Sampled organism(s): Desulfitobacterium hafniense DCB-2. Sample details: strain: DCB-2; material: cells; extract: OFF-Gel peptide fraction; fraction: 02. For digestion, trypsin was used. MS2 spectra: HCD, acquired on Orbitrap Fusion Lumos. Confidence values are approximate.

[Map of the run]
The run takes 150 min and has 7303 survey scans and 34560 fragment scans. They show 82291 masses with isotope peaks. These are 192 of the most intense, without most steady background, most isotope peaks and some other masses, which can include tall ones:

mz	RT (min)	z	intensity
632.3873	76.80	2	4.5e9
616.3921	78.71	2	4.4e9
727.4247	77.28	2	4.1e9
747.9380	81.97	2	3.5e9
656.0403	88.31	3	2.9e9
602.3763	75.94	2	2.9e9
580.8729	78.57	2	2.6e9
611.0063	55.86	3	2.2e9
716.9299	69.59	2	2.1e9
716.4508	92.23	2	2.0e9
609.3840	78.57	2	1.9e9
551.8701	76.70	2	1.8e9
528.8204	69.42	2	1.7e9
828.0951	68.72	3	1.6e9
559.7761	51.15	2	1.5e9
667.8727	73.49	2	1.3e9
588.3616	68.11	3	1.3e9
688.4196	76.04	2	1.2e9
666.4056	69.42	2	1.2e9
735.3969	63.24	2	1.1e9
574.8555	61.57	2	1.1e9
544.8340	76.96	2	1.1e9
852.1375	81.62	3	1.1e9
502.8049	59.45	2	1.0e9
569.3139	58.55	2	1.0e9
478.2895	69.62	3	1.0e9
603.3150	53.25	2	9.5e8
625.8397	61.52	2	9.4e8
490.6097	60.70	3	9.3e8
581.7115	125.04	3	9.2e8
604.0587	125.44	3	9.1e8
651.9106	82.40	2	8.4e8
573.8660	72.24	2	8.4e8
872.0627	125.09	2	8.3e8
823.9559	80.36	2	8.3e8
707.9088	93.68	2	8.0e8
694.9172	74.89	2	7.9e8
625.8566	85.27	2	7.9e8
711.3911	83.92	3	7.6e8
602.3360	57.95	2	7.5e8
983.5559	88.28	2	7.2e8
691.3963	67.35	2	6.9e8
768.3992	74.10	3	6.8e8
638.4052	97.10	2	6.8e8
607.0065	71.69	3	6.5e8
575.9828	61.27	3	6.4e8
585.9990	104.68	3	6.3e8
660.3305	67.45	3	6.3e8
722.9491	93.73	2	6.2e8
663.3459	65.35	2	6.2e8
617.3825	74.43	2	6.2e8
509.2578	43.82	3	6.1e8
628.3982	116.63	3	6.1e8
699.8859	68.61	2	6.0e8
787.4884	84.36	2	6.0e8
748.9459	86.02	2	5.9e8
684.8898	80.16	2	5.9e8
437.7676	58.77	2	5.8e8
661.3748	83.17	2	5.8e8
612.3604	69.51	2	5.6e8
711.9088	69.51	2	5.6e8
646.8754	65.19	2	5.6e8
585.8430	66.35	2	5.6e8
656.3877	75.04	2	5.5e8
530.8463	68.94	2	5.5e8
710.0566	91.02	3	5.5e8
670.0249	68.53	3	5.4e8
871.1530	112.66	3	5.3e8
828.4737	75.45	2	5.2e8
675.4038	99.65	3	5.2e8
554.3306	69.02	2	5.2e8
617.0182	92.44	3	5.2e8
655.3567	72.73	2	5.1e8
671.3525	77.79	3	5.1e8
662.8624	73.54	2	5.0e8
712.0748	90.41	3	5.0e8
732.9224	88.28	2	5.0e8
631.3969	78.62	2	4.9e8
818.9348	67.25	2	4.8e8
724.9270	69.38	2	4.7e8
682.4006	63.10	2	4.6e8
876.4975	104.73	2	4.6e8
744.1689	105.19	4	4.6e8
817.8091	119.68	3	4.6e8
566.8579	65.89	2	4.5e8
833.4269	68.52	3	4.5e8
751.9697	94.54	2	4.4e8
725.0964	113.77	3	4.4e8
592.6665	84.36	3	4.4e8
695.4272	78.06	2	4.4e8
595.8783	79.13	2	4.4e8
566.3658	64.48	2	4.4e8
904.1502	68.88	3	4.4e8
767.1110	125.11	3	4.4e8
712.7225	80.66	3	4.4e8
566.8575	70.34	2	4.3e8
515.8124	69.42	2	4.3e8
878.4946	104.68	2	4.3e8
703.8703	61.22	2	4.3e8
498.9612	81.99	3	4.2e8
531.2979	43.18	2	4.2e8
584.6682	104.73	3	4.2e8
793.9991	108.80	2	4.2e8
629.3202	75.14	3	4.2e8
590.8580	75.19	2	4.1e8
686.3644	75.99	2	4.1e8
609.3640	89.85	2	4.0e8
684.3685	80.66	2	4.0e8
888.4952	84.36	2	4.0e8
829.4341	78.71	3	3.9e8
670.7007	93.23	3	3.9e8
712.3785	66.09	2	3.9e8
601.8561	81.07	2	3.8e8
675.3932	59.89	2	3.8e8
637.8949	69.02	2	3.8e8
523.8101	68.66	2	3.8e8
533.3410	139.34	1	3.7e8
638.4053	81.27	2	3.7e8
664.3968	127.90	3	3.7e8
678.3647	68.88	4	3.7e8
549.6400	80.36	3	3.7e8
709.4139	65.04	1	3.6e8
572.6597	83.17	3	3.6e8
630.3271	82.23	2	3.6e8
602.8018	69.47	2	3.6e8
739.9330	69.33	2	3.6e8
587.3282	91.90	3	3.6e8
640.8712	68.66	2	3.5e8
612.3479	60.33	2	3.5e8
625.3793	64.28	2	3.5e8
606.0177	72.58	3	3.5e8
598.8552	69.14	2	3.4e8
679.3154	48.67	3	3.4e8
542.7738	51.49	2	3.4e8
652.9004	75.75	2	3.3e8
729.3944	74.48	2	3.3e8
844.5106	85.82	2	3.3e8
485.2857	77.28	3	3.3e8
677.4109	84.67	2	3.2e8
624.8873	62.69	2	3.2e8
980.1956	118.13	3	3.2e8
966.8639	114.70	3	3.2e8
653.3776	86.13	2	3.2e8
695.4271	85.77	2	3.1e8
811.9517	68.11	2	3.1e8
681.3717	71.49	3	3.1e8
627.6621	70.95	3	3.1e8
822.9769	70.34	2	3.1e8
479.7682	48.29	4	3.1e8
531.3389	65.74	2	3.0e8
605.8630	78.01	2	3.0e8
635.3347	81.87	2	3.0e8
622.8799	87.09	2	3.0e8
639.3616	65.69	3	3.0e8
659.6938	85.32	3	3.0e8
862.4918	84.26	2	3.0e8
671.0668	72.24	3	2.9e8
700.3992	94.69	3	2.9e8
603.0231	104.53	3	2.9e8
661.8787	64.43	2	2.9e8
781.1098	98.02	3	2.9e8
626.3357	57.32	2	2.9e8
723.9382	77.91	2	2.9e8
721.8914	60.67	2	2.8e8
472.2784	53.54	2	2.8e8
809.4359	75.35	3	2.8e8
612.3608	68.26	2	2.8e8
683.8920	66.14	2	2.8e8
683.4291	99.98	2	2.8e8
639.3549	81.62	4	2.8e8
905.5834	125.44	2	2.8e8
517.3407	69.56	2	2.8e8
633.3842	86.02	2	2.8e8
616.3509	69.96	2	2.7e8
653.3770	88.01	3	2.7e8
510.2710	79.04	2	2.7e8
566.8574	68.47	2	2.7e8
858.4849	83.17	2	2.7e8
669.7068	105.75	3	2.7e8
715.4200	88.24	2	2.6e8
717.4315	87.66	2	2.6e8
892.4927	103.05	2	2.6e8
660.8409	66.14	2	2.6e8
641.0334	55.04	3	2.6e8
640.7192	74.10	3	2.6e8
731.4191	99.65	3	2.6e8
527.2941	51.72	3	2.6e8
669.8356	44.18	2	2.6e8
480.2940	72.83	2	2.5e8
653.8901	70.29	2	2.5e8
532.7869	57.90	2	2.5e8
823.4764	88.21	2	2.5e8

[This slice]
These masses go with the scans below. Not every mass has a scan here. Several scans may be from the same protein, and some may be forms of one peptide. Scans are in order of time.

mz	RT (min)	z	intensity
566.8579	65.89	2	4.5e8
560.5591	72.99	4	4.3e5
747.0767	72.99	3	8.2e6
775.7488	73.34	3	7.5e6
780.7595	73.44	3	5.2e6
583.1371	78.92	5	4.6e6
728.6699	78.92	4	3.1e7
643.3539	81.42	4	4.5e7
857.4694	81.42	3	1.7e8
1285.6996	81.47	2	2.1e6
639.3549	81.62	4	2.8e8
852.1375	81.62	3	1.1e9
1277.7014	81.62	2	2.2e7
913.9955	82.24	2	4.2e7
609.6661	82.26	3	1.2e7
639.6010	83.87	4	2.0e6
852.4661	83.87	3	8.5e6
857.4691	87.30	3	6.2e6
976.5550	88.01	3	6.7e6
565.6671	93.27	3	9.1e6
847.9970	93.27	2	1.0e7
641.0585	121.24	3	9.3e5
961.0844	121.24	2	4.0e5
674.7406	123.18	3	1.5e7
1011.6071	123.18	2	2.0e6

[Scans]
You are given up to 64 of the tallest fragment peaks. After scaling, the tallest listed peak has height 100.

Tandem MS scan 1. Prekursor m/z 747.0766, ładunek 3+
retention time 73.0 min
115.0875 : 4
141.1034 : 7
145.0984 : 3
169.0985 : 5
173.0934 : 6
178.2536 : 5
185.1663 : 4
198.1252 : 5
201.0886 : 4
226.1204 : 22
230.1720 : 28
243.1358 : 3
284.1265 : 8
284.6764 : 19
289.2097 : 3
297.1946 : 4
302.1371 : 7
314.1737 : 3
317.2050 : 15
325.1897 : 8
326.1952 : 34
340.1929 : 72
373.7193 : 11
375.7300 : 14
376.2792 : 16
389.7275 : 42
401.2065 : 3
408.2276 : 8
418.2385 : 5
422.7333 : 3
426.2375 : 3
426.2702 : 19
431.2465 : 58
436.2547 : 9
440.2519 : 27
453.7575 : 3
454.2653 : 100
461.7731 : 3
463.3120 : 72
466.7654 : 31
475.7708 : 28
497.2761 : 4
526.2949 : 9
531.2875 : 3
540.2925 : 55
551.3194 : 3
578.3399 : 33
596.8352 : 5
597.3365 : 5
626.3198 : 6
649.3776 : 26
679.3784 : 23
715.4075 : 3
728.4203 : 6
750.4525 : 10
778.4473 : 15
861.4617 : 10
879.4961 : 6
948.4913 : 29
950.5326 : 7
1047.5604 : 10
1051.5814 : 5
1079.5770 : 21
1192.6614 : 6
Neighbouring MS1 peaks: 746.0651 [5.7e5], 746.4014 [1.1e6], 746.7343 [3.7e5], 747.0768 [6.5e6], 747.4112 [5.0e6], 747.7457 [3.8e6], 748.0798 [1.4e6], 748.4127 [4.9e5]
Best hit: [+229.1629]-SHPQVTAELVSDPADSK[+229.1629]
Chance of being right: 0.99
Also possible: -
Interpreted peaks:
b(2)+ 454.2653
b(4)++ 340.1929
y(2)+ 463.3120
b(6)-H2O++ 431.2465
b(8)++ 540.2925
b(5)++ 389.7275
y(3)+ 578.3399
b(7)-H2O++ 466.7654
y(7)+ 948.4913
whole tag 230.1720
b(7)++ 475.7708
b(6)++ 440.2519
y(4)+ 649.3776
b(4)+ 679.3784
internal PQ 226.1204
b(8)+ 1079.5770
a(2)+ 426.2702
y(1)+ 376.2792
b(5)+ 778.4473
b(1)+ 317.2050
y(5)++ 373.7193
y(6)+ 861.4617
y(8)+ 1047.5604
a(5)+ 750.4525
b(2)-H2O+ 436.2547
y(4)++ 325.1897
internal DPA 284.1265
internal PA-CO 141.1034
b(7)+ 950.5326
internal TAE 302.1371
b(6)+ 879.4961
b(9)+ 1192.6614
internal PQVTAE 626.3198
internal TA 173.0934
y(5)-H2O+ 728.4203
internal PA 169.0985
b(9)++ 13C 597.3365
internal PQ-CO 198.1252
a(8)+ 1051.5814
b(9)++ 596.8352
internal AE 201.0886
internal PQVTA 497.2761
b(8)-H2O++ 531.2875
internal TA-CO 145.0984
internal PQVT 426.2375
b(3)+ 551.3194
internal AEL 314.1737
internal EL 243.1358
a(1)+ 289.2097
internal VTAE 401.2065

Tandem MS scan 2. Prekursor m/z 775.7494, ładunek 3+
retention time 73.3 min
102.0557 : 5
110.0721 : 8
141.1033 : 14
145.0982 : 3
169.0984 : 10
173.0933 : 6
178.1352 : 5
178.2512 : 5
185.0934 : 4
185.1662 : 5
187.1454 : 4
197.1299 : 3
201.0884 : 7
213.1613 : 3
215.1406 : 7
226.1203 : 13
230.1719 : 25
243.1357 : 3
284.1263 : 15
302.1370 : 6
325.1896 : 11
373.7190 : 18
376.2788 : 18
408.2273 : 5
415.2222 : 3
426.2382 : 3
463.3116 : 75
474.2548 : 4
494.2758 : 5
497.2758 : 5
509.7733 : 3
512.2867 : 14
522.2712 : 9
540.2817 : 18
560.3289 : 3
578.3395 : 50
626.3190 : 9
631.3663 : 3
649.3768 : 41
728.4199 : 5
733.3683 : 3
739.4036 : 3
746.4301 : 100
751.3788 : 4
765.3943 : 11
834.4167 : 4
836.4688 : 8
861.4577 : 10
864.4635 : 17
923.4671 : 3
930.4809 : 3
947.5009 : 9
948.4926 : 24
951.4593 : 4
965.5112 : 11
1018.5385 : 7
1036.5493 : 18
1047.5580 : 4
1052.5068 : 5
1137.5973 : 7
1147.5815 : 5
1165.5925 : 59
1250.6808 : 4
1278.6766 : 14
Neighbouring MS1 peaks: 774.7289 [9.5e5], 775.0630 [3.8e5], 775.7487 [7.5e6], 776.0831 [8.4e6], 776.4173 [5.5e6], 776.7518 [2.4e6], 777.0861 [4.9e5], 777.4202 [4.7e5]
Against scan 1, this peptide measures about 86.02 Da heavier. Shared peaks include that scan's y(2)+, y(3)+, y(4)+, y(4)++, y(5)++, y(6)+, y(7)+ and y(8)+. Shifted by that mass: that scan's b(2)+ to 540.2817 (b(5)+ here), b(4)+ to 765.3943 (b(7)+ here), b(5)+ to 864.4635 (b(8)+ here), b(6)+ to 965.5112 (b(9)+ here), b(7)+ to 1036.5493 (b(10)+ here).
Best hit: LTTSHPQVTAELVSDPADSK[+229.1629]
Chance of being right: 0.99
Also possible: -
Interpreted peaks:
y(5)+ 746.4301
y(2)+ 463.3116
b(11)+ 1165.5925
y(3)+ 578.3395
y(4)+ 649.3768
whole tag 230.1719
y(7)+ 948.4926
b(5)+ 540.2817
y(1)+ 376.2788
b(10)+ 1036.5493
y(5)++ 373.7190
b(8)+ 864.4635
internal DPA 284.1263
internal PA-CO 141.1033
b(12)+ 1278.6766
a(5)+ 512.2867
internal PQ 226.1203
b(9)+ 965.5112
b(7)+ 765.3943
y(4)++ 325.1896
y(6)+ 861.4577
internal PA 169.0984
b(9)-H2O+ 947.5009
b(5)-H2O+ 522.2712
internal PQVTAE 626.3190
a(8)+ 836.4688
immonium H 110.0721
b(2)+ 215.1406
a(11)+ 1137.5973
internal AE 201.0884
b(10)-H2O+ 1018.5385
internal TAE 302.1370
internal TA 173.0933
y(5)-H2O+ 728.4199
internal LV-CO 185.1662
b(11)-H2O+ 1147.5815
immonium E 102.0557
internal PQVTA 497.2758
a(2)+ 187.1454
b(9)-H2O++ 474.2548
y(8)+ 1047.5580
a(12)+ 1250.6808
internal TA-CO 145.0982
internal PQVT 426.2382
y(3)-H2O+ 560.3289
internal LV 213.1613
b(10)-H2O++ 509.7733
y(7)-H2O+ 930.4809
y(4)-H2O+ 631.3663
internal EL 243.1357
internal TAEL 415.2222
b(2)-H2O+ 197.1299

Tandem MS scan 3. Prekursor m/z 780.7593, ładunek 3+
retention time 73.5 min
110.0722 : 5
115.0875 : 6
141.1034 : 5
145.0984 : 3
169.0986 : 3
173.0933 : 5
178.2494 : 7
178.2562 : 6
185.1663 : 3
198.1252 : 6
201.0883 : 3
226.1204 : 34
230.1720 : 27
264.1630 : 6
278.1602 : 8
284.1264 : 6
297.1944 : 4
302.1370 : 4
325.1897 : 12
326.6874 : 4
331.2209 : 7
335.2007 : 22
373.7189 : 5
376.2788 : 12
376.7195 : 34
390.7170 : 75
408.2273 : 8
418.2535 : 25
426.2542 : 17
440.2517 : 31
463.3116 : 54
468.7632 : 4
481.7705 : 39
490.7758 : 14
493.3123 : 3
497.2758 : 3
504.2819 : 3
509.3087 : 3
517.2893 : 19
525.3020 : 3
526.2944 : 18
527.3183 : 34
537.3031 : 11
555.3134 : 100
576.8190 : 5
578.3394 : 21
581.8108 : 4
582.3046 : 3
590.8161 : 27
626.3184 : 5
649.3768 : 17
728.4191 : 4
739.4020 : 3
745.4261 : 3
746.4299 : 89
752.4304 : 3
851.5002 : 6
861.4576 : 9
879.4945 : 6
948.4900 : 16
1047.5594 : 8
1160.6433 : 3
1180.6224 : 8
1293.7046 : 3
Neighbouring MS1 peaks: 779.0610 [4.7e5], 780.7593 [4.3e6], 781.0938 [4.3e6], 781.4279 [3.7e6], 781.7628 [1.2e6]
Compared with scan 2, this peptide measures about 15.03 Da heavier. Recurring here: scan 2's y(3)+, y(4)+, y(4)++, y(5)+, y(5)++, y(6)+, y(7)+ and y(8)+. Shifted by that mass: that scan's b(5)+ to 555.3134 (b(3)+ here), b(8)+ to 879.4945 (b(6)+ here), b(11)+ to 1180.6224 (b(9)+ here), b(12)+ to 1293.7046 (b(10)+ here).
Best hit: [+229.1629]-TSHPQVTAELVSDPADSK[+229.1629]
Chance of being right: 0.99
Also possible: -
Interpreted peaks:
b(3)+ 555.3134
y(5)+ 746.4299
b(5)++ 390.7170
y(2)+ 463.3116
b(7)-H2O++ 481.7705
internal PQ 226.1204
a(3)+ 527.3183
b(6)++ 440.2517
whole tag 230.1720
b(9)++ 590.8161
b(2)+ 418.2535
y(3)+ 578.3394
b(8)-H2O++ 517.2893
b(8)++ 526.2944
y(4)+ 649.3768
y(7)+ 948.4900
b(7)++ 490.7758
y(4)++ 325.1897
y(1)+ 376.2788
b(3)-H2O+ 537.3031
y(6)+ 861.4576
b(9)+ 1180.6224
y(8)+ 1047.5594
b(3)++ 278.1602
b(1)+ 331.2209
internal DPA 284.1264
a(6)+ 851.5002
b(6)+ 879.4945
internal PQ-CO 198.1252
internal PQVTAE 626.3184
y(5)++ 373.7189
immonium H 110.0722
internal TA 173.0933
internal PA-CO 141.1034
internal TAE 302.1370
y(5)-H2O+ 728.4191
b(9)-H2O++ 581.8108
b(4)++ 326.6874
y(9)+ 1160.6433
internal PQVTA 497.2758
internal PA 169.0986
internal TA-CO 145.0984
internal AE 201.0883
b(10)+ 1293.7046
b(9)-NH3++ 582.3046

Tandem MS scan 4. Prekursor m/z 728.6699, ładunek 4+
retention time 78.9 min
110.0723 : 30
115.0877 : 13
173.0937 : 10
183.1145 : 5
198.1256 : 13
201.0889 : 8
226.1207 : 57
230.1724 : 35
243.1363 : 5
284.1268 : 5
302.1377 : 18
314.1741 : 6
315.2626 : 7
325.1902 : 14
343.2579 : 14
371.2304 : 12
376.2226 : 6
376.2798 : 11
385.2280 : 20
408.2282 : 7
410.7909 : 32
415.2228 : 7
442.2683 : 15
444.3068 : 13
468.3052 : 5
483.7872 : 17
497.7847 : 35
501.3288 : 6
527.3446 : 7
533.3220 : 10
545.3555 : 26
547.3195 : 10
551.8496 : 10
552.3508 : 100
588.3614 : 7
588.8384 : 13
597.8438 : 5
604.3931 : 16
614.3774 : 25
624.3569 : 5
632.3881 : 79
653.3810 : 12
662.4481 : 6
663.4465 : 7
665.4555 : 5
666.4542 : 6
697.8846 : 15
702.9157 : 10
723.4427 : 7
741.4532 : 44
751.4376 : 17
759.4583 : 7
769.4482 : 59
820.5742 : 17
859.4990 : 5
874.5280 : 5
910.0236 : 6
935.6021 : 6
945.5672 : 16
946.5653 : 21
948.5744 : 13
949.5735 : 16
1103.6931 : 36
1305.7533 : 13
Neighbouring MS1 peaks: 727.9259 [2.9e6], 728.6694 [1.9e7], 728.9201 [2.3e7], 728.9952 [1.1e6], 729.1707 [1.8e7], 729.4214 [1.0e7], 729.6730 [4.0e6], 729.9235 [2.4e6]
Best hit: [+229.1629]-LTTSHPQVTAELVSDPADSK[+229.1629]K[+229.1629]
Chance of being right: 0.99
Also possible: -
Interpreted peaks:
y(6)++ 552.3508
b(4)+ 632.3881
b(5)+ 769.4482
internal PQ 226.1207
a(5)+ 741.4532
y(6)+ 1103.6931
whole tag 230.1724
b(7)++ 497.7847
y(3)++ 410.7909
immonium H 110.0723
b(3)+ 545.3555
b(4)-H2O+ 614.3774
b(5)++ 385.2280
internal TAE 302.1377
y(3)+ 820.5742
b(5)-H2O+ 751.4376
a(4)+ 604.3931
b(11)++ 697.8846
internal PQV 325.1902
b(1)+ 343.2579
b(2)+ 444.3068
y(8)+ 1305.7533
internal PQ-CO 198.1256
b(9)-H2O++ 588.8384
y(8)++ 653.3810
y(1)+ 376.2798
internal TA 173.0937
b(8)++ 547.3195
y(9)++ 702.9157
internal AE 201.0889
internal TAEL 415.2228
y(10)++ 759.4583
b(3)-H2O+ 527.3446
a(1)+ 315.2626
y(4)+ 935.6021
b(5)-H2O++ 376.2226
y(13)++ 910.0236
internal AEL 314.1741
internal DPA 284.1268
b(10)-H2O++ 624.3569
b(9)++ 597.8438
internal EL 243.1363
y(12)++ 859.4990
y(4)++ 468.3052

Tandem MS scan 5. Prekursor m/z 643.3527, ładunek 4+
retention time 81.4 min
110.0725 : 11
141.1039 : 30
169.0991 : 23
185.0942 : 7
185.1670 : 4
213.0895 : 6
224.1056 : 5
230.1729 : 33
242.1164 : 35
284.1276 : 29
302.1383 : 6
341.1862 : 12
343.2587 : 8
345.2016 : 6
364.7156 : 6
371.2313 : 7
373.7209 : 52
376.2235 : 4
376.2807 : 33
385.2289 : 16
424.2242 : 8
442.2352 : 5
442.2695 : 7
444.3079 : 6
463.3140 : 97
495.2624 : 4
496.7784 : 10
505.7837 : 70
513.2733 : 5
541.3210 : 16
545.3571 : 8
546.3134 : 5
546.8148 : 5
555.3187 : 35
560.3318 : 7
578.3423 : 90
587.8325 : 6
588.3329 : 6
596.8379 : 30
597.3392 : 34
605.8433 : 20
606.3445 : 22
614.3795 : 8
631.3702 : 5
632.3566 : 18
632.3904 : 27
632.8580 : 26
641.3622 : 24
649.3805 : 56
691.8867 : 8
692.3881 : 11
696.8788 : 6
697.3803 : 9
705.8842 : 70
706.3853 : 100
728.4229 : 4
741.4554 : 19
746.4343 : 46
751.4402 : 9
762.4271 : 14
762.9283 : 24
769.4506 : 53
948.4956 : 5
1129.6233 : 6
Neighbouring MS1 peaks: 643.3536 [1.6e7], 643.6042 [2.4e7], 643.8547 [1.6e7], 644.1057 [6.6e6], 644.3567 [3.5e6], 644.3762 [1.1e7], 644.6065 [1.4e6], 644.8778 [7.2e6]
Relative to scan 2, the neutral mass is about 245.16 Da heavier. The peaks in common include that scan's y(1)+, y(2)+, y(3)+, y(4)+, y(5)+, y(5)++ and y(7)+.
Best hit: [+229.1629]-LTTSHP[+15.9949]QVTAELVSDPADSK[+229.1629]
Chance of being right: 0.75
Also possible: -
Interpreted peaks:
b(11)++ 13C 706.3853
y(2)+ 463.3140
y(3)+ 578.3423
b(7)++ 505.7837
b(11)++ 705.8842
y(4)+ 649.3805
b(5)+ 769.4506
y(5)++ 373.7209
y(5)+ 746.4343
internal P[+15.9949]Q 242.1164
b(8)++ 555.3187
b(9)-H2O++ 13C 597.3392
y(1)+ 376.2807
whole tag 230.1729
internal PA-CO 141.1039
b(9)-H2O++ 596.8379
internal DPA 284.1276
b(4)+ 632.3904
b(10)++ 641.3622
b(12)++ 13C 762.9283
internal PA 169.0991
b(9)++ 13C 606.3445
b(9)++ 605.8433
a(5)+ 741.4554
y(4)-NH3+ 632.3566
b(5)++ 385.2289
b(12)++ 762.4271
internal P[+15.9949]QV 341.1862
immonium H 110.0725
b(7)-H2O++ 496.7784
b(11)-H2O++ 13C 697.3803
b(5)-H2O+ 751.4402
b(3)+ 545.3571
b(4)-H2O+ 614.3795
b(1)+ 343.2587
internal DP-CO 185.0942
y(3)-H2O+ 560.3318
b(11)-H2O++ 696.8788
internal TAE 302.1383
internal DP 213.0895
y(5)-H2O++ 364.7156
b(2)+ 444.3079
b(8)-H2O++ 13C 546.8148
b(8)-H2O++ 546.3134
y(7)+ 948.4956
internal P[+15.9949]QVT 442.2352
y(4)-H2O+ 631.3702
internal P[+15.9949]QVTA 513.2733
b(5)-H2O++ 376.2235
y(5)-H2O+ 728.4229

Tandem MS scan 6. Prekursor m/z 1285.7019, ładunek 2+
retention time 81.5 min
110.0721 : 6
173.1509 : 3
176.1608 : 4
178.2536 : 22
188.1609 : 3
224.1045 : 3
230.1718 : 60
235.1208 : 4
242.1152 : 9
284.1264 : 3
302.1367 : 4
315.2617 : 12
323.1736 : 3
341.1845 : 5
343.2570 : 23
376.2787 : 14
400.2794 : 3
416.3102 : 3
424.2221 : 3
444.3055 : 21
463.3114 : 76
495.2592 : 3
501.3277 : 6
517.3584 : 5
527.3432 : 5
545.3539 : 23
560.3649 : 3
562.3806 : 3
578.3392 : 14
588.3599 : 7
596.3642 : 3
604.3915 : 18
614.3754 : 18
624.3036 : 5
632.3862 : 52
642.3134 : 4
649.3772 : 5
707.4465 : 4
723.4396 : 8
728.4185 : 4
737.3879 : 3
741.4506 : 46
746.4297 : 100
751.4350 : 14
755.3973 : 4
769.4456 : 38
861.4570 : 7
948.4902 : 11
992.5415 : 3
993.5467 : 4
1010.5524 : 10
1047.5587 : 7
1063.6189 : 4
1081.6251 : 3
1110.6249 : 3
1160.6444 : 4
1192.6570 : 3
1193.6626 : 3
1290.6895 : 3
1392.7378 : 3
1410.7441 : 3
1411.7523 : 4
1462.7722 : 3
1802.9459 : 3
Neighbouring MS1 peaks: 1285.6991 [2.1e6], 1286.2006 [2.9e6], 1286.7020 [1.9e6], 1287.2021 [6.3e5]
Compared with scan 2, the neutral mass is about 245.16 Da heavier. Recurring here: that scan's y(1)+, y(2)+, y(3)+, y(4)+, y(5)+, y(6)+, y(7)+ and y(8)+. Moved by the same mass: that scan's b(7)+ to 1010.5524, b(11)+ to 1410.7441.
Best hit: [+229.1629]-LTTSHP[+15.9949]QVTAELVSDPADSK[+229.1629]
Chance of being right: 0.75
Also possible: -
Interpreted peaks:
y(5)+ 746.4297
y(2)+ 463.3114
whole tag 230.1718
b(4)+ 632.3862
a(5)+ 741.4506
b(5)+ 769.4456
b(1)+ 343.2570
b(3)+ 545.3539
b(2)+ 444.3055
b(4)-H2O+ 614.3754
a(4)+ 604.3915
y(1)+ 376.2787
y(3)+ 578.3392
b(5)-H2O+ 751.4350
a(1)+ 315.2617
y(7)+ 948.4902
b(7)+ 1010.5524
internal P[+15.9949]Q 242.1152
y(8)+ 1047.5587
y(6)+ 861.4570
immonium H 110.0721
a(3)+ 517.3584
internal P[+15.9949]QV 341.1845
b(3)-H2O+ 527.3432
y(4)+ 649.3772
internal P[+15.9949]QVTAE 642.3134
y(5)-H2O+ 728.4185
internal TAE 302.1367
b(7)-H2O+ 13C 993.5467
b(11)+ 13C 1411.7523
y(9)+ 1160.6444
b(7)-H2O+ 992.5415
b(11)-H2O+ 1392.7378
b(11)+ 1410.7441
b(9)-H2O+ 13C 1193.6626
a(2)+ 416.3102
internal DPA 284.1264
b(9)-H2O+ 1192.6570

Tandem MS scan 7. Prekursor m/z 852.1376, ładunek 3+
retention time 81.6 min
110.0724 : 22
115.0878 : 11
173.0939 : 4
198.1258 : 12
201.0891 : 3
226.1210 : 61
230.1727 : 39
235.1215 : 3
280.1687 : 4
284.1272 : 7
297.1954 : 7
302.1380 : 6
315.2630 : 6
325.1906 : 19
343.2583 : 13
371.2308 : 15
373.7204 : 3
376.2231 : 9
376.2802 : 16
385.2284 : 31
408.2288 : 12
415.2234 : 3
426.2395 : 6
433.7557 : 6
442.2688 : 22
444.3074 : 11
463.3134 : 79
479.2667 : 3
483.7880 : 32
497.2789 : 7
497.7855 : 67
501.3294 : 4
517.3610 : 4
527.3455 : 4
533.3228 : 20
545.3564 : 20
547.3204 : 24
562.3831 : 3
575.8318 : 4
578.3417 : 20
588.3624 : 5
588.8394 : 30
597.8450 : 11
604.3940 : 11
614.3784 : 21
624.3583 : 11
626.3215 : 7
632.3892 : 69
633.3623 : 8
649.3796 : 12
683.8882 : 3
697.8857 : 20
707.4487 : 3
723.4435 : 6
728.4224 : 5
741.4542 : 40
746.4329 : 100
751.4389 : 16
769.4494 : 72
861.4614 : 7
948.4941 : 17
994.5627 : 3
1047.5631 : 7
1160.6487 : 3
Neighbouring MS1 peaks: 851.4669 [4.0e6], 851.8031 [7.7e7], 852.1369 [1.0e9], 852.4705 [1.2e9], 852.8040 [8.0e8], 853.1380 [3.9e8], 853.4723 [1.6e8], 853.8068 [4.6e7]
Against scan 2, this peptide measures about 229.16 Da heavier. Shared peaks include scan 2's y(3)+, y(4)+, y(4)++, y(5)+, y(5)++, y(6)+, y(7)+ and y(8)+. Moved by the same mass: scan 2's b(2)+ to 444.3074, b(5)+ to 769.4494, b(7)+ to 994.5627.
Best hit: [+229.1629]-LTTSHPQVTAELVSDPADSK[+229.1629]
Chance of being right: 0.99
Also possible: -
Interpreted peaks:
y(5)+ 746.4329
y(2)+ 463.3134
b(5)+ 769.4494
b(4)+ 632.3892
b(7)++ 497.7855
internal PQ 226.1210
a(5)+ 741.4542
whole tag 230.1727
b(5)++ 385.2284
b(9)-H2O++ 588.8394
b(8)++ 547.3204
immonium H 110.0724
b(4)-H2O+ 614.3784
b(3)+ 545.3564
y(3)+ 578.3417
b(11)++ 697.8857
y(4)++ 325.1906
y(7)+ 948.4941
b(5)-H2O+ 751.4389
y(1)+ 376.2802
b(1)+ 343.2583
y(4)+ 649.3796
internal PQ-CO 198.1258
b(9)++ 597.8450
a(4)+ 604.3940
b(2)+ 444.3074
b(10)-H2O++ 624.3583
b(5)-H2O++ 376.2231
b(10)++ 633.3623
y(8)+ 1047.5631
internal DPA 284.1272
internal PQVTAE 626.3215
y(6)+ 861.4614
internal PQVTA 497.2789
internal TAE 302.1380
b(6)++ 433.7557
a(1)+ 315.2630
internal PQVT 426.2395
y(5)-H2O+ 728.4224
b(3)-H2O+ 527.3455
internal TA 173.0939
a(3)+ 517.3610
internal HP 235.1215
internal AE 201.0891
y(9)+ 1160.6487
y(5)++ 373.7204
b(7)+ 994.5627
internal TAEL 415.2234

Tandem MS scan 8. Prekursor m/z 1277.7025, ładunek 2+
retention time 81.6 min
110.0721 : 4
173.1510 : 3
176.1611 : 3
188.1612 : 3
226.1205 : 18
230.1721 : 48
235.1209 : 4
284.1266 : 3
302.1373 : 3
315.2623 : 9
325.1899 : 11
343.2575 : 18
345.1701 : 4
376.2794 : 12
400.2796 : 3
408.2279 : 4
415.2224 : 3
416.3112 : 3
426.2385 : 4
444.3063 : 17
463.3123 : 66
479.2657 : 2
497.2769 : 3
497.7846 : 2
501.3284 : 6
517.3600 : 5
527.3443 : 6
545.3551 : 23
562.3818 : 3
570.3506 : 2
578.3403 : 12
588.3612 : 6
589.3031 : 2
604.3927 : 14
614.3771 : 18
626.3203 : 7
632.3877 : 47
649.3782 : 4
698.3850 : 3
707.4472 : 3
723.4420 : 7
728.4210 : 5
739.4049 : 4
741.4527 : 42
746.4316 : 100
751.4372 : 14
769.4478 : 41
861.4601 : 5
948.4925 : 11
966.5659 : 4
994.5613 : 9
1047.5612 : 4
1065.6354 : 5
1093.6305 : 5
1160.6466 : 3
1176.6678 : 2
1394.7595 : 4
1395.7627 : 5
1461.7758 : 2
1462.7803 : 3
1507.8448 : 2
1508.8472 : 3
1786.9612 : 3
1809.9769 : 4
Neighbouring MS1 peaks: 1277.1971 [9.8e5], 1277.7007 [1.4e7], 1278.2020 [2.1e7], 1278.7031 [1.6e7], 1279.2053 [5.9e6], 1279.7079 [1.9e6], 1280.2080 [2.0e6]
The same neutral mass as scan 7, at another charge and at about the same time. Shared peaks include that scan's y(2)+, y(3)+, y(4)+, y(5)+, y(6)+, y(7)+, y(8)+ and y(9)+.
Best hit: [+229.1629]-LTTSHPQVTAELVSDPADSK[+229.1629]
Chance of being right: 0.99
Also possible: -
Interpreted peaks:
y(5)+ 746.4316
y(2)+ 463.3123
whole tag 230.1721
b(4)+ 632.3877
a(5)+ 741.4527
b(5)+ 769.4478
b(3)+ 545.3551
b(4)-H2O+ 614.3771
b(1)+ 343.2575
internal PQ 226.1205
b(2)+ 444.3063
a(4)+ 604.3927
b(5)-H2O+ 751.4372
y(3)+ 578.3403
y(1)+ 376.2794
internal PQV 325.1899
y(7)+ 948.4925
b(7)+ 994.5613
a(1)+ 315.2623
internal PQVTAE 626.3203
b(3)-H2O+ 527.3443
b(11)+ 13C 1395.7627
y(6)+ 861.4601
a(8)+ 1065.6354
a(3)+ 517.3600
y(5)-H2O+ 728.4210
b(8)+ 1093.6305
a(7)+ 966.5659
immonium H 110.0721
internal PQVT 426.2385
b(11)+ 1394.7595
y(8)+ 1047.5612
y(4)+ 649.3782
internal HP 235.1209
internal TAE 302.1373
internal PQVTA 497.2769
internal TAEL 415.2224
y(12)+ 13C 1462.7803
y(9)+ 1160.6466
b(12)+ 13C 1508.8472
a(2)+ 416.3112
internal DPA 284.1266
y(12)+ 1461.7758
b(9)-H2O+ 1176.6678
b(12)+ 1507.8448

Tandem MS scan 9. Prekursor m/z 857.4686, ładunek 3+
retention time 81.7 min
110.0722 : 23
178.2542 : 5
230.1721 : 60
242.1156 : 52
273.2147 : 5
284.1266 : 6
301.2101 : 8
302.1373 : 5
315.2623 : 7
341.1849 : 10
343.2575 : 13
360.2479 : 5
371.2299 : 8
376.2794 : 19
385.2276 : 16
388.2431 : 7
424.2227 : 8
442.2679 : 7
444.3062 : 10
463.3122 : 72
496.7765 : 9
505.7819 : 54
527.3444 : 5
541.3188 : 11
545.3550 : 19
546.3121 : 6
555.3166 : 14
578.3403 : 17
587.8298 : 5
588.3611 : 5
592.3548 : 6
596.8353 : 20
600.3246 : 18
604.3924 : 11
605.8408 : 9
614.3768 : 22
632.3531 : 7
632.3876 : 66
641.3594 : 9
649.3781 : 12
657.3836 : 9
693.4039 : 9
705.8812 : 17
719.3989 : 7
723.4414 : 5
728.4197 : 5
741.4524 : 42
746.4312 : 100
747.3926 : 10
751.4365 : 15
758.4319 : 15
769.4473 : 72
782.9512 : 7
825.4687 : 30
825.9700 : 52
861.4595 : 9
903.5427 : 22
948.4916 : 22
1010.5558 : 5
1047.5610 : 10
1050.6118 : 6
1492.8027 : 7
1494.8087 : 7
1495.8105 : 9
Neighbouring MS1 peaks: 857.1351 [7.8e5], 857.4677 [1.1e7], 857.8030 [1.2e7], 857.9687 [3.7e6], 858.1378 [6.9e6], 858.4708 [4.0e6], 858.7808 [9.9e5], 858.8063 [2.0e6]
Against scan 7, the neutral mass is about 15.99 Da heavier. Shared peaks include scan 7's y(1)+, y(2)+, y(3)+, y(4)+, y(5)+, y(6)+, y(7)+ and y(8)+. Shifted by that mass, divided by the ion's charge: scan 7's b(7)+ to 1010.5558, b(7)++ to 505.7819, b(8)++ to 555.3166, b(9)++ to 605.8408, b(10)++ to 641.3594.
Best hit: [+229.1629]-LTTSHP[+15.9949]QVTAELVSDPADSK[+229.1629]
Chance of being right: 0.75
Also possible: -
Interpreted peaks:
y(5)+ 746.4312
b(5)+ 769.4473
y(2)+ 463.3122
b(4)+ 632.3876
whole tag 230.1721
b(7)++ 505.7819
internal P[+15.9949]Q 242.1156
a(5)+ 741.4524
immonium H 110.0722
b(4)-H2O+ 614.3768
y(7)+ 948.4916
b(9)-H2O++ 596.8353
b(3)+ 545.3550
y(1)+ 376.2794
b(11)++ 705.8812
y(3)+ 578.3403
b(5)++ 385.2276
b(5)-H2O+ 751.4365
b(8)++ 555.3166
b(1)+ 343.2575
y(4)+ 649.3781
a(4)+ 604.3924
internal P[+15.9949]QV 341.1849
b(2)+ 444.3062
y(8)+ 1047.5610
y(6)+ 861.4595
b(7)-H2O++ 496.7765
b(10)++ 641.3594
b(9)++ 605.8408
y(4)-NH3+ 632.3531
a(1)+ 315.2623
b(8)-H2O++ 546.3121
internal DPA 284.1266
y(5)-H2O+ 728.4197
b(3)-H2O+ 527.3444
b(7)+ 1010.5558
internal TAE 302.1373

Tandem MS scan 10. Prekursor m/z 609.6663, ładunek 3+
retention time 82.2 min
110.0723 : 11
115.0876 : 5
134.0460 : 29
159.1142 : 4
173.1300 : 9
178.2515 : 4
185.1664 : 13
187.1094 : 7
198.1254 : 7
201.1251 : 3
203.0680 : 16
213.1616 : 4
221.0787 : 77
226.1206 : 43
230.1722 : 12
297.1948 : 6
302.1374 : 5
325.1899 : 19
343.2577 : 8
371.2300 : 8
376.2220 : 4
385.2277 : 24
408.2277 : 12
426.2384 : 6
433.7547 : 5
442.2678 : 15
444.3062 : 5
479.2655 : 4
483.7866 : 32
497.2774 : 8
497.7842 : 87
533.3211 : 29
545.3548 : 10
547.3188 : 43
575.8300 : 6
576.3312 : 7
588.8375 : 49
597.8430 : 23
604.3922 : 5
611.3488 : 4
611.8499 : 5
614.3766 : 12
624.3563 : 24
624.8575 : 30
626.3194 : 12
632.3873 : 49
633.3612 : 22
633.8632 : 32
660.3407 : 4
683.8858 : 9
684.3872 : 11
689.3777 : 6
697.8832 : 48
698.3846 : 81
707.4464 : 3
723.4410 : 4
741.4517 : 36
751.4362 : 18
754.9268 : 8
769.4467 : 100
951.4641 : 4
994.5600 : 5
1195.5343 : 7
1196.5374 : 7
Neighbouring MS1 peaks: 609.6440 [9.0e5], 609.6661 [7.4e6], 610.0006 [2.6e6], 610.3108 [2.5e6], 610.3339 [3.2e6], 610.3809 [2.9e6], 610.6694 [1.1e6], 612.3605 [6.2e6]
Compared with scan 8, this peptide measures about 727.41 Da lighter. Shared peaks include scan 8's b(1)+, b(2)+, b(3)+, b(4)+, b(5)+ and b(7)+. Shifted by that mass: that scan's y(6)+ to 134.0460 (y(1)+ here), y(7)+ to 221.0787 (y(2)+ here).
Best hit: [+229.1629]-LTTSHPQVTAELVSD
Chance of being right: 0.99
Also possible: -
Interpreted peaks:
b(5)+ 769.4467
b(7)++ 497.7842
b(11)++ 13C 698.3846
y(2)+ 221.0787
b(9)-H2O++ 588.8375
b(4)+ 632.3873
b(11)++ 697.8832
internal PQ 226.1206
b(8)++ 547.3188
a(5)+ 741.4517
b(10)++ 13C 633.8632
b(10)-H2O++ 13C 624.8575
y(1)+ 134.0460
b(10)-H2O++ 624.3563
b(5)++ 385.2277
b(9)++ 597.8430
b(10)++ 633.3612
internal PQV 325.1899
b(5)-H2O+ 751.4362
y(2)-H2O+ 203.0680
internal LV-CO 185.1664
internal PQVTAE 626.3194
b(4)-H2O+ 614.3766
whole tag 230.1722
immonium H 110.0723
b(3)+ 545.3548
internal VT-CO 173.1300
internal PQVTA 497.2774
b(1)+ 343.2577
internal VS 187.1094
internal PQ-CO 198.1254
internal PQVT 426.2384
b(6)++ 433.7547
b(2)+ 444.3062
a(4)+ 604.3922
b(7)+ 994.5600
y(3)-H2O+ 302.1374
b(5)-H2O++ 376.2220
internal LV 213.1616
internal VS-CO 159.1142
internal VT 201.1251

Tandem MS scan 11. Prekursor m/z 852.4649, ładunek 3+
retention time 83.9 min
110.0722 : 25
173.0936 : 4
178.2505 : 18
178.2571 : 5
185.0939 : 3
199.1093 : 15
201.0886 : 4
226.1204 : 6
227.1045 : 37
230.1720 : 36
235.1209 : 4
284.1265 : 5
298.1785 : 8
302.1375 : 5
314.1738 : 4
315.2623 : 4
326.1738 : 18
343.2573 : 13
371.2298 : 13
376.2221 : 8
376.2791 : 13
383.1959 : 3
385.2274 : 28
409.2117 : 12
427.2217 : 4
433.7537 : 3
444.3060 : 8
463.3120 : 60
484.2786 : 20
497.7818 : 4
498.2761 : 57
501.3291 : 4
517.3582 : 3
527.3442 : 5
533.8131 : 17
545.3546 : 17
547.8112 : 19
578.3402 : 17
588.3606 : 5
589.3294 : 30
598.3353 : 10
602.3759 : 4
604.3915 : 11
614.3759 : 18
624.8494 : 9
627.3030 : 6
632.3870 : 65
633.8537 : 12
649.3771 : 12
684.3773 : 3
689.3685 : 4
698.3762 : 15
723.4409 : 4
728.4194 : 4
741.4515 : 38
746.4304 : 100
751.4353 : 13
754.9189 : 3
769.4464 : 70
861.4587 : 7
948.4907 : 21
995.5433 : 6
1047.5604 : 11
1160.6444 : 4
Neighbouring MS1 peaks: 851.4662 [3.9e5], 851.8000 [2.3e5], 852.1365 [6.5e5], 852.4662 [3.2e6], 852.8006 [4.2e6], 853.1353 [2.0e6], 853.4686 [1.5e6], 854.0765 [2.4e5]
Compared with scan 7, this peptide measures about 0.98 Da heavier. Shared peaks include scan 7's y(2)+, y(3)+, y(4)+, y(5)+, y(6)+, y(7)+, y(8)+ and y(9)+. Shifted by that mass, divided by the ion's charge: scan 7's b(7)+ to 995.5433, b(7)++ to 498.2761, b(8)++ to 547.8112, b(9)++ to 598.3353, b(10)++ to 633.8537.
Best hit: [+229.1629]-LTTSHPQ[+0.9840]VTAELVSDPADSK[+229.1629]
Chance of being right: 0.99
Also possible: -
Interpreted peaks:
y(5)+ 746.4304
b(5)+ 769.4464
b(4)+ 632.3870
y(2)+ 463.3120
b(7)++ 498.2761
a(5)+ 741.4515
internal PQ[+0.9840] 227.1045
whole tag 230.1720
b(9)-H2O++ 589.3294
b(5)++ 385.2274
immonium H 110.0722
y(7)+ 948.4907
b(8)++ 547.8112
b(4)-H2O+ 614.3759
internal PQ[+0.9840]V 326.1738
y(3)+ 578.3402
b(3)+ 545.3546
internal PQ[+0.9840]-CO 199.1093
b(11)++ 698.3762
y(1)+ 376.2791
b(5)-H2O+ 751.4353
b(1)+ 343.2573
y(4)+ 649.3771
b(10)++ 633.8537
a(4)+ 604.3915
y(8)+ 1047.5604
b(9)++ 598.3353
b(10)-H2O++ 624.8494
b(5)-H2O++ 376.2221
b(2)+ 444.3060
y(6)+ 861.4587
b(7)+ 995.5433
internal PQ[+0.9840]VTAE 627.3030
internal DPA 284.1265
b(3)-H2O+ 527.3442
internal TAE 302.1375
a(1)+ 315.2623
b(11)-H2O++ 689.3685
internal TA 173.0936
internal PQ[+0.9840]VT 427.2217
internal HP 235.1209
internal AE 201.0886
y(9)+ 1160.6444
y(5)-H2O+ 728.4194
internal AEL 314.1738
b(12)++ 754.9189
a(3)+ 517.3582
b(6)++ 433.7537

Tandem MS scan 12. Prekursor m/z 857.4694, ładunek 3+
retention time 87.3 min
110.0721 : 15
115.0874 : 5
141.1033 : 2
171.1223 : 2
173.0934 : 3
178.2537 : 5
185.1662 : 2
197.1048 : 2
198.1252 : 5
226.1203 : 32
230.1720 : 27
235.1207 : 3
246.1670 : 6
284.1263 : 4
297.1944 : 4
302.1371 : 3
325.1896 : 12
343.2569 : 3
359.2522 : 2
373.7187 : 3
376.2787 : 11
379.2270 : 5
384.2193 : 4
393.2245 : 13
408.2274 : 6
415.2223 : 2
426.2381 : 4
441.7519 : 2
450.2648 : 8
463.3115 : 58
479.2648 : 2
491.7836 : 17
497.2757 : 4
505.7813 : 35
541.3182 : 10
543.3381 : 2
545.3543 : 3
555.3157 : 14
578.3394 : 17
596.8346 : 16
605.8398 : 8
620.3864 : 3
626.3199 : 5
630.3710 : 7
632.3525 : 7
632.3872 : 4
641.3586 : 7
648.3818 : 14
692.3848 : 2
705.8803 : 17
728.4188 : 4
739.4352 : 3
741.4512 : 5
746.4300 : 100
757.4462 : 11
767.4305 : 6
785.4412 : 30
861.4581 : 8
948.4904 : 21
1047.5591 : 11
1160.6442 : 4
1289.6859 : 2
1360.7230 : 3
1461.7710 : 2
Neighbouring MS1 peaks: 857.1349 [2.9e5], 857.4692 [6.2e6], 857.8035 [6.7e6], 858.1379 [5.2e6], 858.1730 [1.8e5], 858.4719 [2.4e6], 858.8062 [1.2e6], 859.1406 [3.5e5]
Best hit: unidentified

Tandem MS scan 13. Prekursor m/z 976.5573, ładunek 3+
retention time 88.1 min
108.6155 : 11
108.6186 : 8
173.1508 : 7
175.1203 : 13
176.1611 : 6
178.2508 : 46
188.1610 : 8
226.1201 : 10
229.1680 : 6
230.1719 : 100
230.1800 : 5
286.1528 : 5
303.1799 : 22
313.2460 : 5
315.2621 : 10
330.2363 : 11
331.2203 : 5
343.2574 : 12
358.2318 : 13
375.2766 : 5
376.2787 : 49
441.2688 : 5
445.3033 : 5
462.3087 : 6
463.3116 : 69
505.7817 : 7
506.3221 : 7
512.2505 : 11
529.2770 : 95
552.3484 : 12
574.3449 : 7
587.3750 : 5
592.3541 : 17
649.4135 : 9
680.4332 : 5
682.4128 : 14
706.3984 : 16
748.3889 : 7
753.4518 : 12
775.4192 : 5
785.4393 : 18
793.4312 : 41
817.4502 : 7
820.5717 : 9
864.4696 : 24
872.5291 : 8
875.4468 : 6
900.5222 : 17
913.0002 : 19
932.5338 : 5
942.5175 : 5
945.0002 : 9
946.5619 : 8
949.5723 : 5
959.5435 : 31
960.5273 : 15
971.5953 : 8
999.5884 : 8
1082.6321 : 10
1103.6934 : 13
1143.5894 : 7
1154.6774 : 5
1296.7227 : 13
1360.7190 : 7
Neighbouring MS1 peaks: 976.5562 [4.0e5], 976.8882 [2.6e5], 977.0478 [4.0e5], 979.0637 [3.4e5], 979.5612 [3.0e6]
Best hit: [+229.1629]-LTTSH[+15.9949]PQVTAELVSDPADSK[+229.1629]K[+229.1629]
Chance of being right: 0.35
Also possible: -
Interpreted peaks:
whole tag 230.1719
y(1)+ 376.2787
b(5)+ 785.4393
y(6)+ 1103.6934
y(6)++ 552.3484
b(1)+ 343.2574
a(1)+ 315.2621
y(3)+ 820.5717
b(7)++ 505.7817

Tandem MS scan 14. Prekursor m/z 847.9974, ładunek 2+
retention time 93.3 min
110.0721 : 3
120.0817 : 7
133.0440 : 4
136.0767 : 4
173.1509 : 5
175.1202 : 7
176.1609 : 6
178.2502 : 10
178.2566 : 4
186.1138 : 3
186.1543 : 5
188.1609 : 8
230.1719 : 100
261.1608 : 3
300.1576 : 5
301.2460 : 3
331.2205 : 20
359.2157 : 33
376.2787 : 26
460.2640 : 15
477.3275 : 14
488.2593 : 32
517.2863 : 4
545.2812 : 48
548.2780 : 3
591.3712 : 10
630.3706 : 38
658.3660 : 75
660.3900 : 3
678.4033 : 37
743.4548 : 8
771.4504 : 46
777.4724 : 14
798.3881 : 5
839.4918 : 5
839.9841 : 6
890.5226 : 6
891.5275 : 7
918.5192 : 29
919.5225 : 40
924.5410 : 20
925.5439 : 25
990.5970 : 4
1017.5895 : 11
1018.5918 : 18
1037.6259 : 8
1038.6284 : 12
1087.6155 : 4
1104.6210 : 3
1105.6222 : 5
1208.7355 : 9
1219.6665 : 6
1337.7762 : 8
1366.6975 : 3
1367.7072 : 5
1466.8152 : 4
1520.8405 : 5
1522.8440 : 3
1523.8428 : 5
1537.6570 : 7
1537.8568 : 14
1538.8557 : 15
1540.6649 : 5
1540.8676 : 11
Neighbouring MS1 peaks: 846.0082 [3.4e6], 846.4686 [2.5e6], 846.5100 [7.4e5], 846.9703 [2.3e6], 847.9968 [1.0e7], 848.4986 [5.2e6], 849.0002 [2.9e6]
Best hit: [+229.1629]-EEGLIFVSNTK[+229.1629]
Chance of being right: 0.99
Also possible: -
Interpreted peaks:
whole tag 230.1719
b(4)+ 658.3660
b(3)+ 545.2812
b(5)+ 771.4504
a(4)+ 630.3706
y(4)+ 678.4033
b(1)+ 359.2157
b(2)+ 488.2593
b(6)+ 918.5192
y(1)+ 376.2787
a(1)+ 331.2205
y(6)+ 924.5410
a(2)+ 460.2640
y(2)+ 477.3275
y(5)+ 777.4724
b(7)+ 1017.5895
y(3)+ 591.3712
a(5)+ 743.4548
y(7)+ 1037.6259
a(6)+ 13C 891.5275
immonium F 120.0817
a(6)+ 890.5226
internal EGL 300.1576
a(3)+ 517.2863
internal IF 261.1608
b(8)+ 1104.6210
y(4)-H2O+ 660.3900

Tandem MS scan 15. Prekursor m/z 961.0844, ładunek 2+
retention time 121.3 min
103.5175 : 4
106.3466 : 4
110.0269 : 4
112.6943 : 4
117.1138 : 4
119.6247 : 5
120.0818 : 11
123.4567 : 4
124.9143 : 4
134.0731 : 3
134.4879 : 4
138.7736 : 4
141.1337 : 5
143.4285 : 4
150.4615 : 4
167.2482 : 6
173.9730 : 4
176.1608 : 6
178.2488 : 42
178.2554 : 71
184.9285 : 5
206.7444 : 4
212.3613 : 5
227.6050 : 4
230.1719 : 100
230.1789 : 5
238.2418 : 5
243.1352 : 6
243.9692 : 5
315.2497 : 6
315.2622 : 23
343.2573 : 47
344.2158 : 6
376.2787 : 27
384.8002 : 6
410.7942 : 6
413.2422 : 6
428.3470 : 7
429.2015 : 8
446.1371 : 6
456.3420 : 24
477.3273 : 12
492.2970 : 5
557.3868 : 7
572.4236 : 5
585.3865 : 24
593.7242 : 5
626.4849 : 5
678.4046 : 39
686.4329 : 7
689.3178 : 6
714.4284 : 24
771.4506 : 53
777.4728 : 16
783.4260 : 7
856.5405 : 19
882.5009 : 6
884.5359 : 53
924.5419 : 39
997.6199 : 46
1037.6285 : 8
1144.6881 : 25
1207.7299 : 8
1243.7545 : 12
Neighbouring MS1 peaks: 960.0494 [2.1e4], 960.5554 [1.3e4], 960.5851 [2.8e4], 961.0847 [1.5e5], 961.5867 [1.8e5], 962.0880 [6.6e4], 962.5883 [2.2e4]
Relative to scan 14, the neutral mass is about 226.17 Da heavier. The peaks in common include scan 14's y(1)+, y(2)+, y(4)+, y(5)+, y(6)+ and y(7)+. Moved by the same mass: scan 14's b(1)+ to 585.3865 (b(3)+ here), b(2)+ to 714.4284 (b(4)+ here), b(3)+ to 771.4506 (b(5)+ here), b(4)+ to 884.5359 (b(6)+ here), b(5)+ to 997.6199 (b(7)+ here).
Best hit: [+229.1629]-LLEEGLIFVSNTK[+229.1629]
Chance of being right: 0.99
Also possible: -
Interpreted peaks:
whole tag 230.1719
b(5)+ 771.4506
b(6)+ 884.5359
b(1)+ 343.2573
b(7)+ 997.6199
y(4)+ 678.4046
y(6)+ 924.5419
y(1)+ 376.2787
b(8)+ 1144.6881
b(3)+ 585.3865
b(2)+ 456.3420
b(4)+ 714.4284
a(1)+ 315.2622
a(6)+ 856.5405
y(5)+ 777.4728
y(2)+ 477.3273
b(9)+ 1243.7545
immonium F 120.0818
y(7)+ 1037.6285
internal LEEG 429.2015
y(9)+ 1207.7299
a(4)+ 686.4329
a(2)+ 428.3470
a(3)+ 557.3868
internal LE 243.1352
internal EGLI 413.2422

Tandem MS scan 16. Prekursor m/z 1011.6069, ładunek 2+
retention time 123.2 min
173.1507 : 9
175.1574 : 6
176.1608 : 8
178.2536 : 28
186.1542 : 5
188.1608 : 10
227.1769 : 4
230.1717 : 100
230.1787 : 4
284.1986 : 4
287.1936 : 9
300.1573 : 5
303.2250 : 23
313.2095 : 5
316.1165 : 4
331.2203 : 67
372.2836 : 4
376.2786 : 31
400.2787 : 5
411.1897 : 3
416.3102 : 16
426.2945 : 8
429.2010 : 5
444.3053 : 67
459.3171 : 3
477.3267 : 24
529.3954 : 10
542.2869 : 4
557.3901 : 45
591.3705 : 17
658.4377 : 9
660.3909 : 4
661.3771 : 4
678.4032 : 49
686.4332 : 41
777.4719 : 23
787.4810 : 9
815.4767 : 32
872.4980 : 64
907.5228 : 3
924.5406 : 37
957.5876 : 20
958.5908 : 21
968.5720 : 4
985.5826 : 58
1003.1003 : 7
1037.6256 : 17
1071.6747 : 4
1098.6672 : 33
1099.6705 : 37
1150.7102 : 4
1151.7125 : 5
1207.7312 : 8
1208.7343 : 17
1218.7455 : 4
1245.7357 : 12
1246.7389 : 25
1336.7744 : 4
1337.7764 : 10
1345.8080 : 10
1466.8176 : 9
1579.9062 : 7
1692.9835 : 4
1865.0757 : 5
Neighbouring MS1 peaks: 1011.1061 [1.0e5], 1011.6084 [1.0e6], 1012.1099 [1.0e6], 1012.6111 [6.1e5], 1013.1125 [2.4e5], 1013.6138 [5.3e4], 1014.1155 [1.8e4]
Against scan 15, the neutral mass is about 101.05 Da heavier. Recurring here: scan 15's y(1)+, y(2)+, y(4)+, y(5)+, y(6)+, y(7)+ and y(9)+. Moved by the same mass: that scan's b(1)+ to 444.3053 (b(2)+ here), b(2)+ to 557.3901 (b(3)+ here), b(3)+ to 686.4332 (b(4)+ here), b(4)+ to 815.4767 (b(5)+ here), b(5)+ to 872.4980 (b(6)+ here).
Best hit: [+229.1629]-TLLEEGLIFVSNTK[+229.1629]
Chance of being right: 0.99
Also possible: -
Interpreted peaks:
whole tag 230.1717
b(1)+ 331.2203
b(2)+ 444.3053
b(6)+ 872.4980
b(7)+ 985.5826
y(4)+ 678.4032
b(3)+ 557.3901
b(4)+ 686.4332
b(8)+ 13C 1099.6705
y(6)+ 924.5406
b(8)+ 1098.6672
b(5)+ 815.4767
y(1)+ 376.2786
y(2)+ 477.3267
a(1)+ 303.2250
y(5)+ 777.4719
a(7)+ 13C 958.5908
a(7)+ 957.5876
y(3)+ 591.3705
y(7)+ 1037.6256
a(2)+ 416.3102
b(9)+ 1245.7357
a(3)+ 529.3954
a(4)+ 658.4377
a(5)+ 787.4810
y(9)+ 1207.7312
b(2)-H2O+ 426.2945
parent-NH3++ 1003.1003
y(8)+ 13C 1151.7125
internal EGL 300.1573
internal LEEG 429.2010
y(8)+ 1150.7102
internal GLI 284.1986
internal EEG 316.1165
y(10)+ 1336.7744
y(4)-NH3+ 661.3771
y(4)-H2O+ 660.3909
internal LL 227.1769
y(6)-NH3+ 907.5228
y(2)-H2O+ 459.3171

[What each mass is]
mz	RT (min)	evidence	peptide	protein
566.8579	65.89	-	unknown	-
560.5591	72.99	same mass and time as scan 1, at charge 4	[+229.1629]-SHPQVTAELVSDPADSK[+229.1629]	Putative cell wall binding repeat 2-containing protein (B8FWI6)
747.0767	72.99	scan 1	[+229.1629]-SHPQVTAELVSDPADSK[+229.1629]	Putative cell wall binding repeat 2-containing protein (B8FWI6)
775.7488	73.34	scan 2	LTTSHPQVTAELVSDPADSK[+229.1629]	Putative cell wall binding repeat 2-containing protein (B8FWI6)
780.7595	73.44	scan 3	[+229.1629]-TSHPQVTAELVSDPADSK[+229.1629]	Putative cell wall binding repeat 2-containing protein (B8FWI6)
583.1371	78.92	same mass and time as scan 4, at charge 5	[+229.1629]-LTTSHPQVTAELVSDPADSK[+229.1629]K[+229.1629]	Putative cell wall binding repeat 2-containing protein (B8FWI6)
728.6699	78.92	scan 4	[+229.1629]-LTTSHPQVTAELVSDPADSK[+229.1629]K[+229.1629]	Putative cell wall binding repeat 2-containing protein (B8FWI6)
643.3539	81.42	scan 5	[+229.1629]-LTTSHP[+15.9949]QVTAELVSDPADSK[+229.1629] (uncertain)	Putative cell wall binding repeat 2-containing protein (B8FWI6), if the peptide is right
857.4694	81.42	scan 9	[+229.1629]-LTTSHP[+15.9949]QVTAELVSDPADSK[+229.1629] (uncertain)	Putative cell wall binding repeat 2-containing protein (B8FWI6), if the peptide is right
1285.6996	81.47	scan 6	[+229.1629]-LTTSHP[+15.9949]QVTAELVSDPADSK[+229.1629] (uncertain)	Putative cell wall binding repeat 2-containing protein (B8FWI6), if the peptide is right
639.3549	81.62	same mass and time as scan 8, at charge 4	[+229.1629]-LTTSHPQVTAELVSDPADSK[+229.1629]	Putative cell wall binding repeat 2-containing protein (B8FWI6)
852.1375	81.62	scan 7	[+229.1629]-LTTSHPQVTAELVSDPADSK[+229.1629]	Putative cell wall binding repeat 2-containing protein (B8FWI6)
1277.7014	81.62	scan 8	[+229.1629]-LTTSHPQVTAELVSDPADSK[+229.1629]	Putative cell wall binding repeat 2-containing protein (B8FWI6)
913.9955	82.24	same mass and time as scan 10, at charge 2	[+229.1629]-LTTSHPQVTAELVSD	Putative cell wall binding repeat 2-containing protein (B8FWI6)
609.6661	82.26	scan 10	[+229.1629]-LTTSHPQVTAELVSD	Putative cell wall binding repeat 2-containing protein (B8FWI6)
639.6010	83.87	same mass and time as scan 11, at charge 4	[+229.1629]-LTTSHPQ[+0.9840]VTAELVSDPADSK[+229.1629]	Putative cell wall binding repeat 2-containing protein (B8FWI6)
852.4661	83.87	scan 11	[+229.1629]-LTTSHPQ[+0.9840]VTAELVSDPADSK[+229.1629]	Putative cell wall binding repeat 2-containing protein (B8FWI6)
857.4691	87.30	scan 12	unknown	-
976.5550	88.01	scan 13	[+229.1629]-LTTSH[+15.9949]PQVTAELVSDPADSK[+229.1629]K[+229.1629] (only a guess)	Putative cell wall binding repeat 2-containing protein (B8FWI6), if the peptide is right
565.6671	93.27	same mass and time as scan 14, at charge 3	[+229.1629]-EEGLIFVSNTK[+229.1629]	Putative cell wall binding repeat 2-containing protein (B8FWI6)
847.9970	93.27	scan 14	[+229.1629]-EEGLIFVSNTK[+229.1629]	Putative cell wall binding repeat 2-containing protein (B8FWI6)
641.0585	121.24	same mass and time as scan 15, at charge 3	[+229.1629]-LLEEGLIFVSNTK[+229.1629]	Putative cell wall binding repeat 2-containing protein (B8FWI6)
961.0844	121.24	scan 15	[+229.1629]-LLEEGLIFVSNTK[+229.1629]	Putative cell wall binding repeat 2-containing protein (B8FWI6)
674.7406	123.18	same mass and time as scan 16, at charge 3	[+229.1629]-TLLEEGLIFVSNTK[+229.1629]	Putative cell wall binding repeat 2-containing protein (B8FWI6)
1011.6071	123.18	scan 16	[+229.1629]-TLLEEGLIFVSNTK[+229.1629]	Putative cell wall binding repeat 2-containing protein (B8FWI6)

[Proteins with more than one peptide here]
- Scans 1, 2, 3, 4, 7, 8, 10, 11, 14, 15 and 16: 8 peptides of Putative cell wall binding repeat 2-containing protein (Dhaf_4483, B8FWI6). These scans cover residues 543-556 and 564-584 of its 1135 residues. Scans 5, 6, 9 and 13 may belong here too.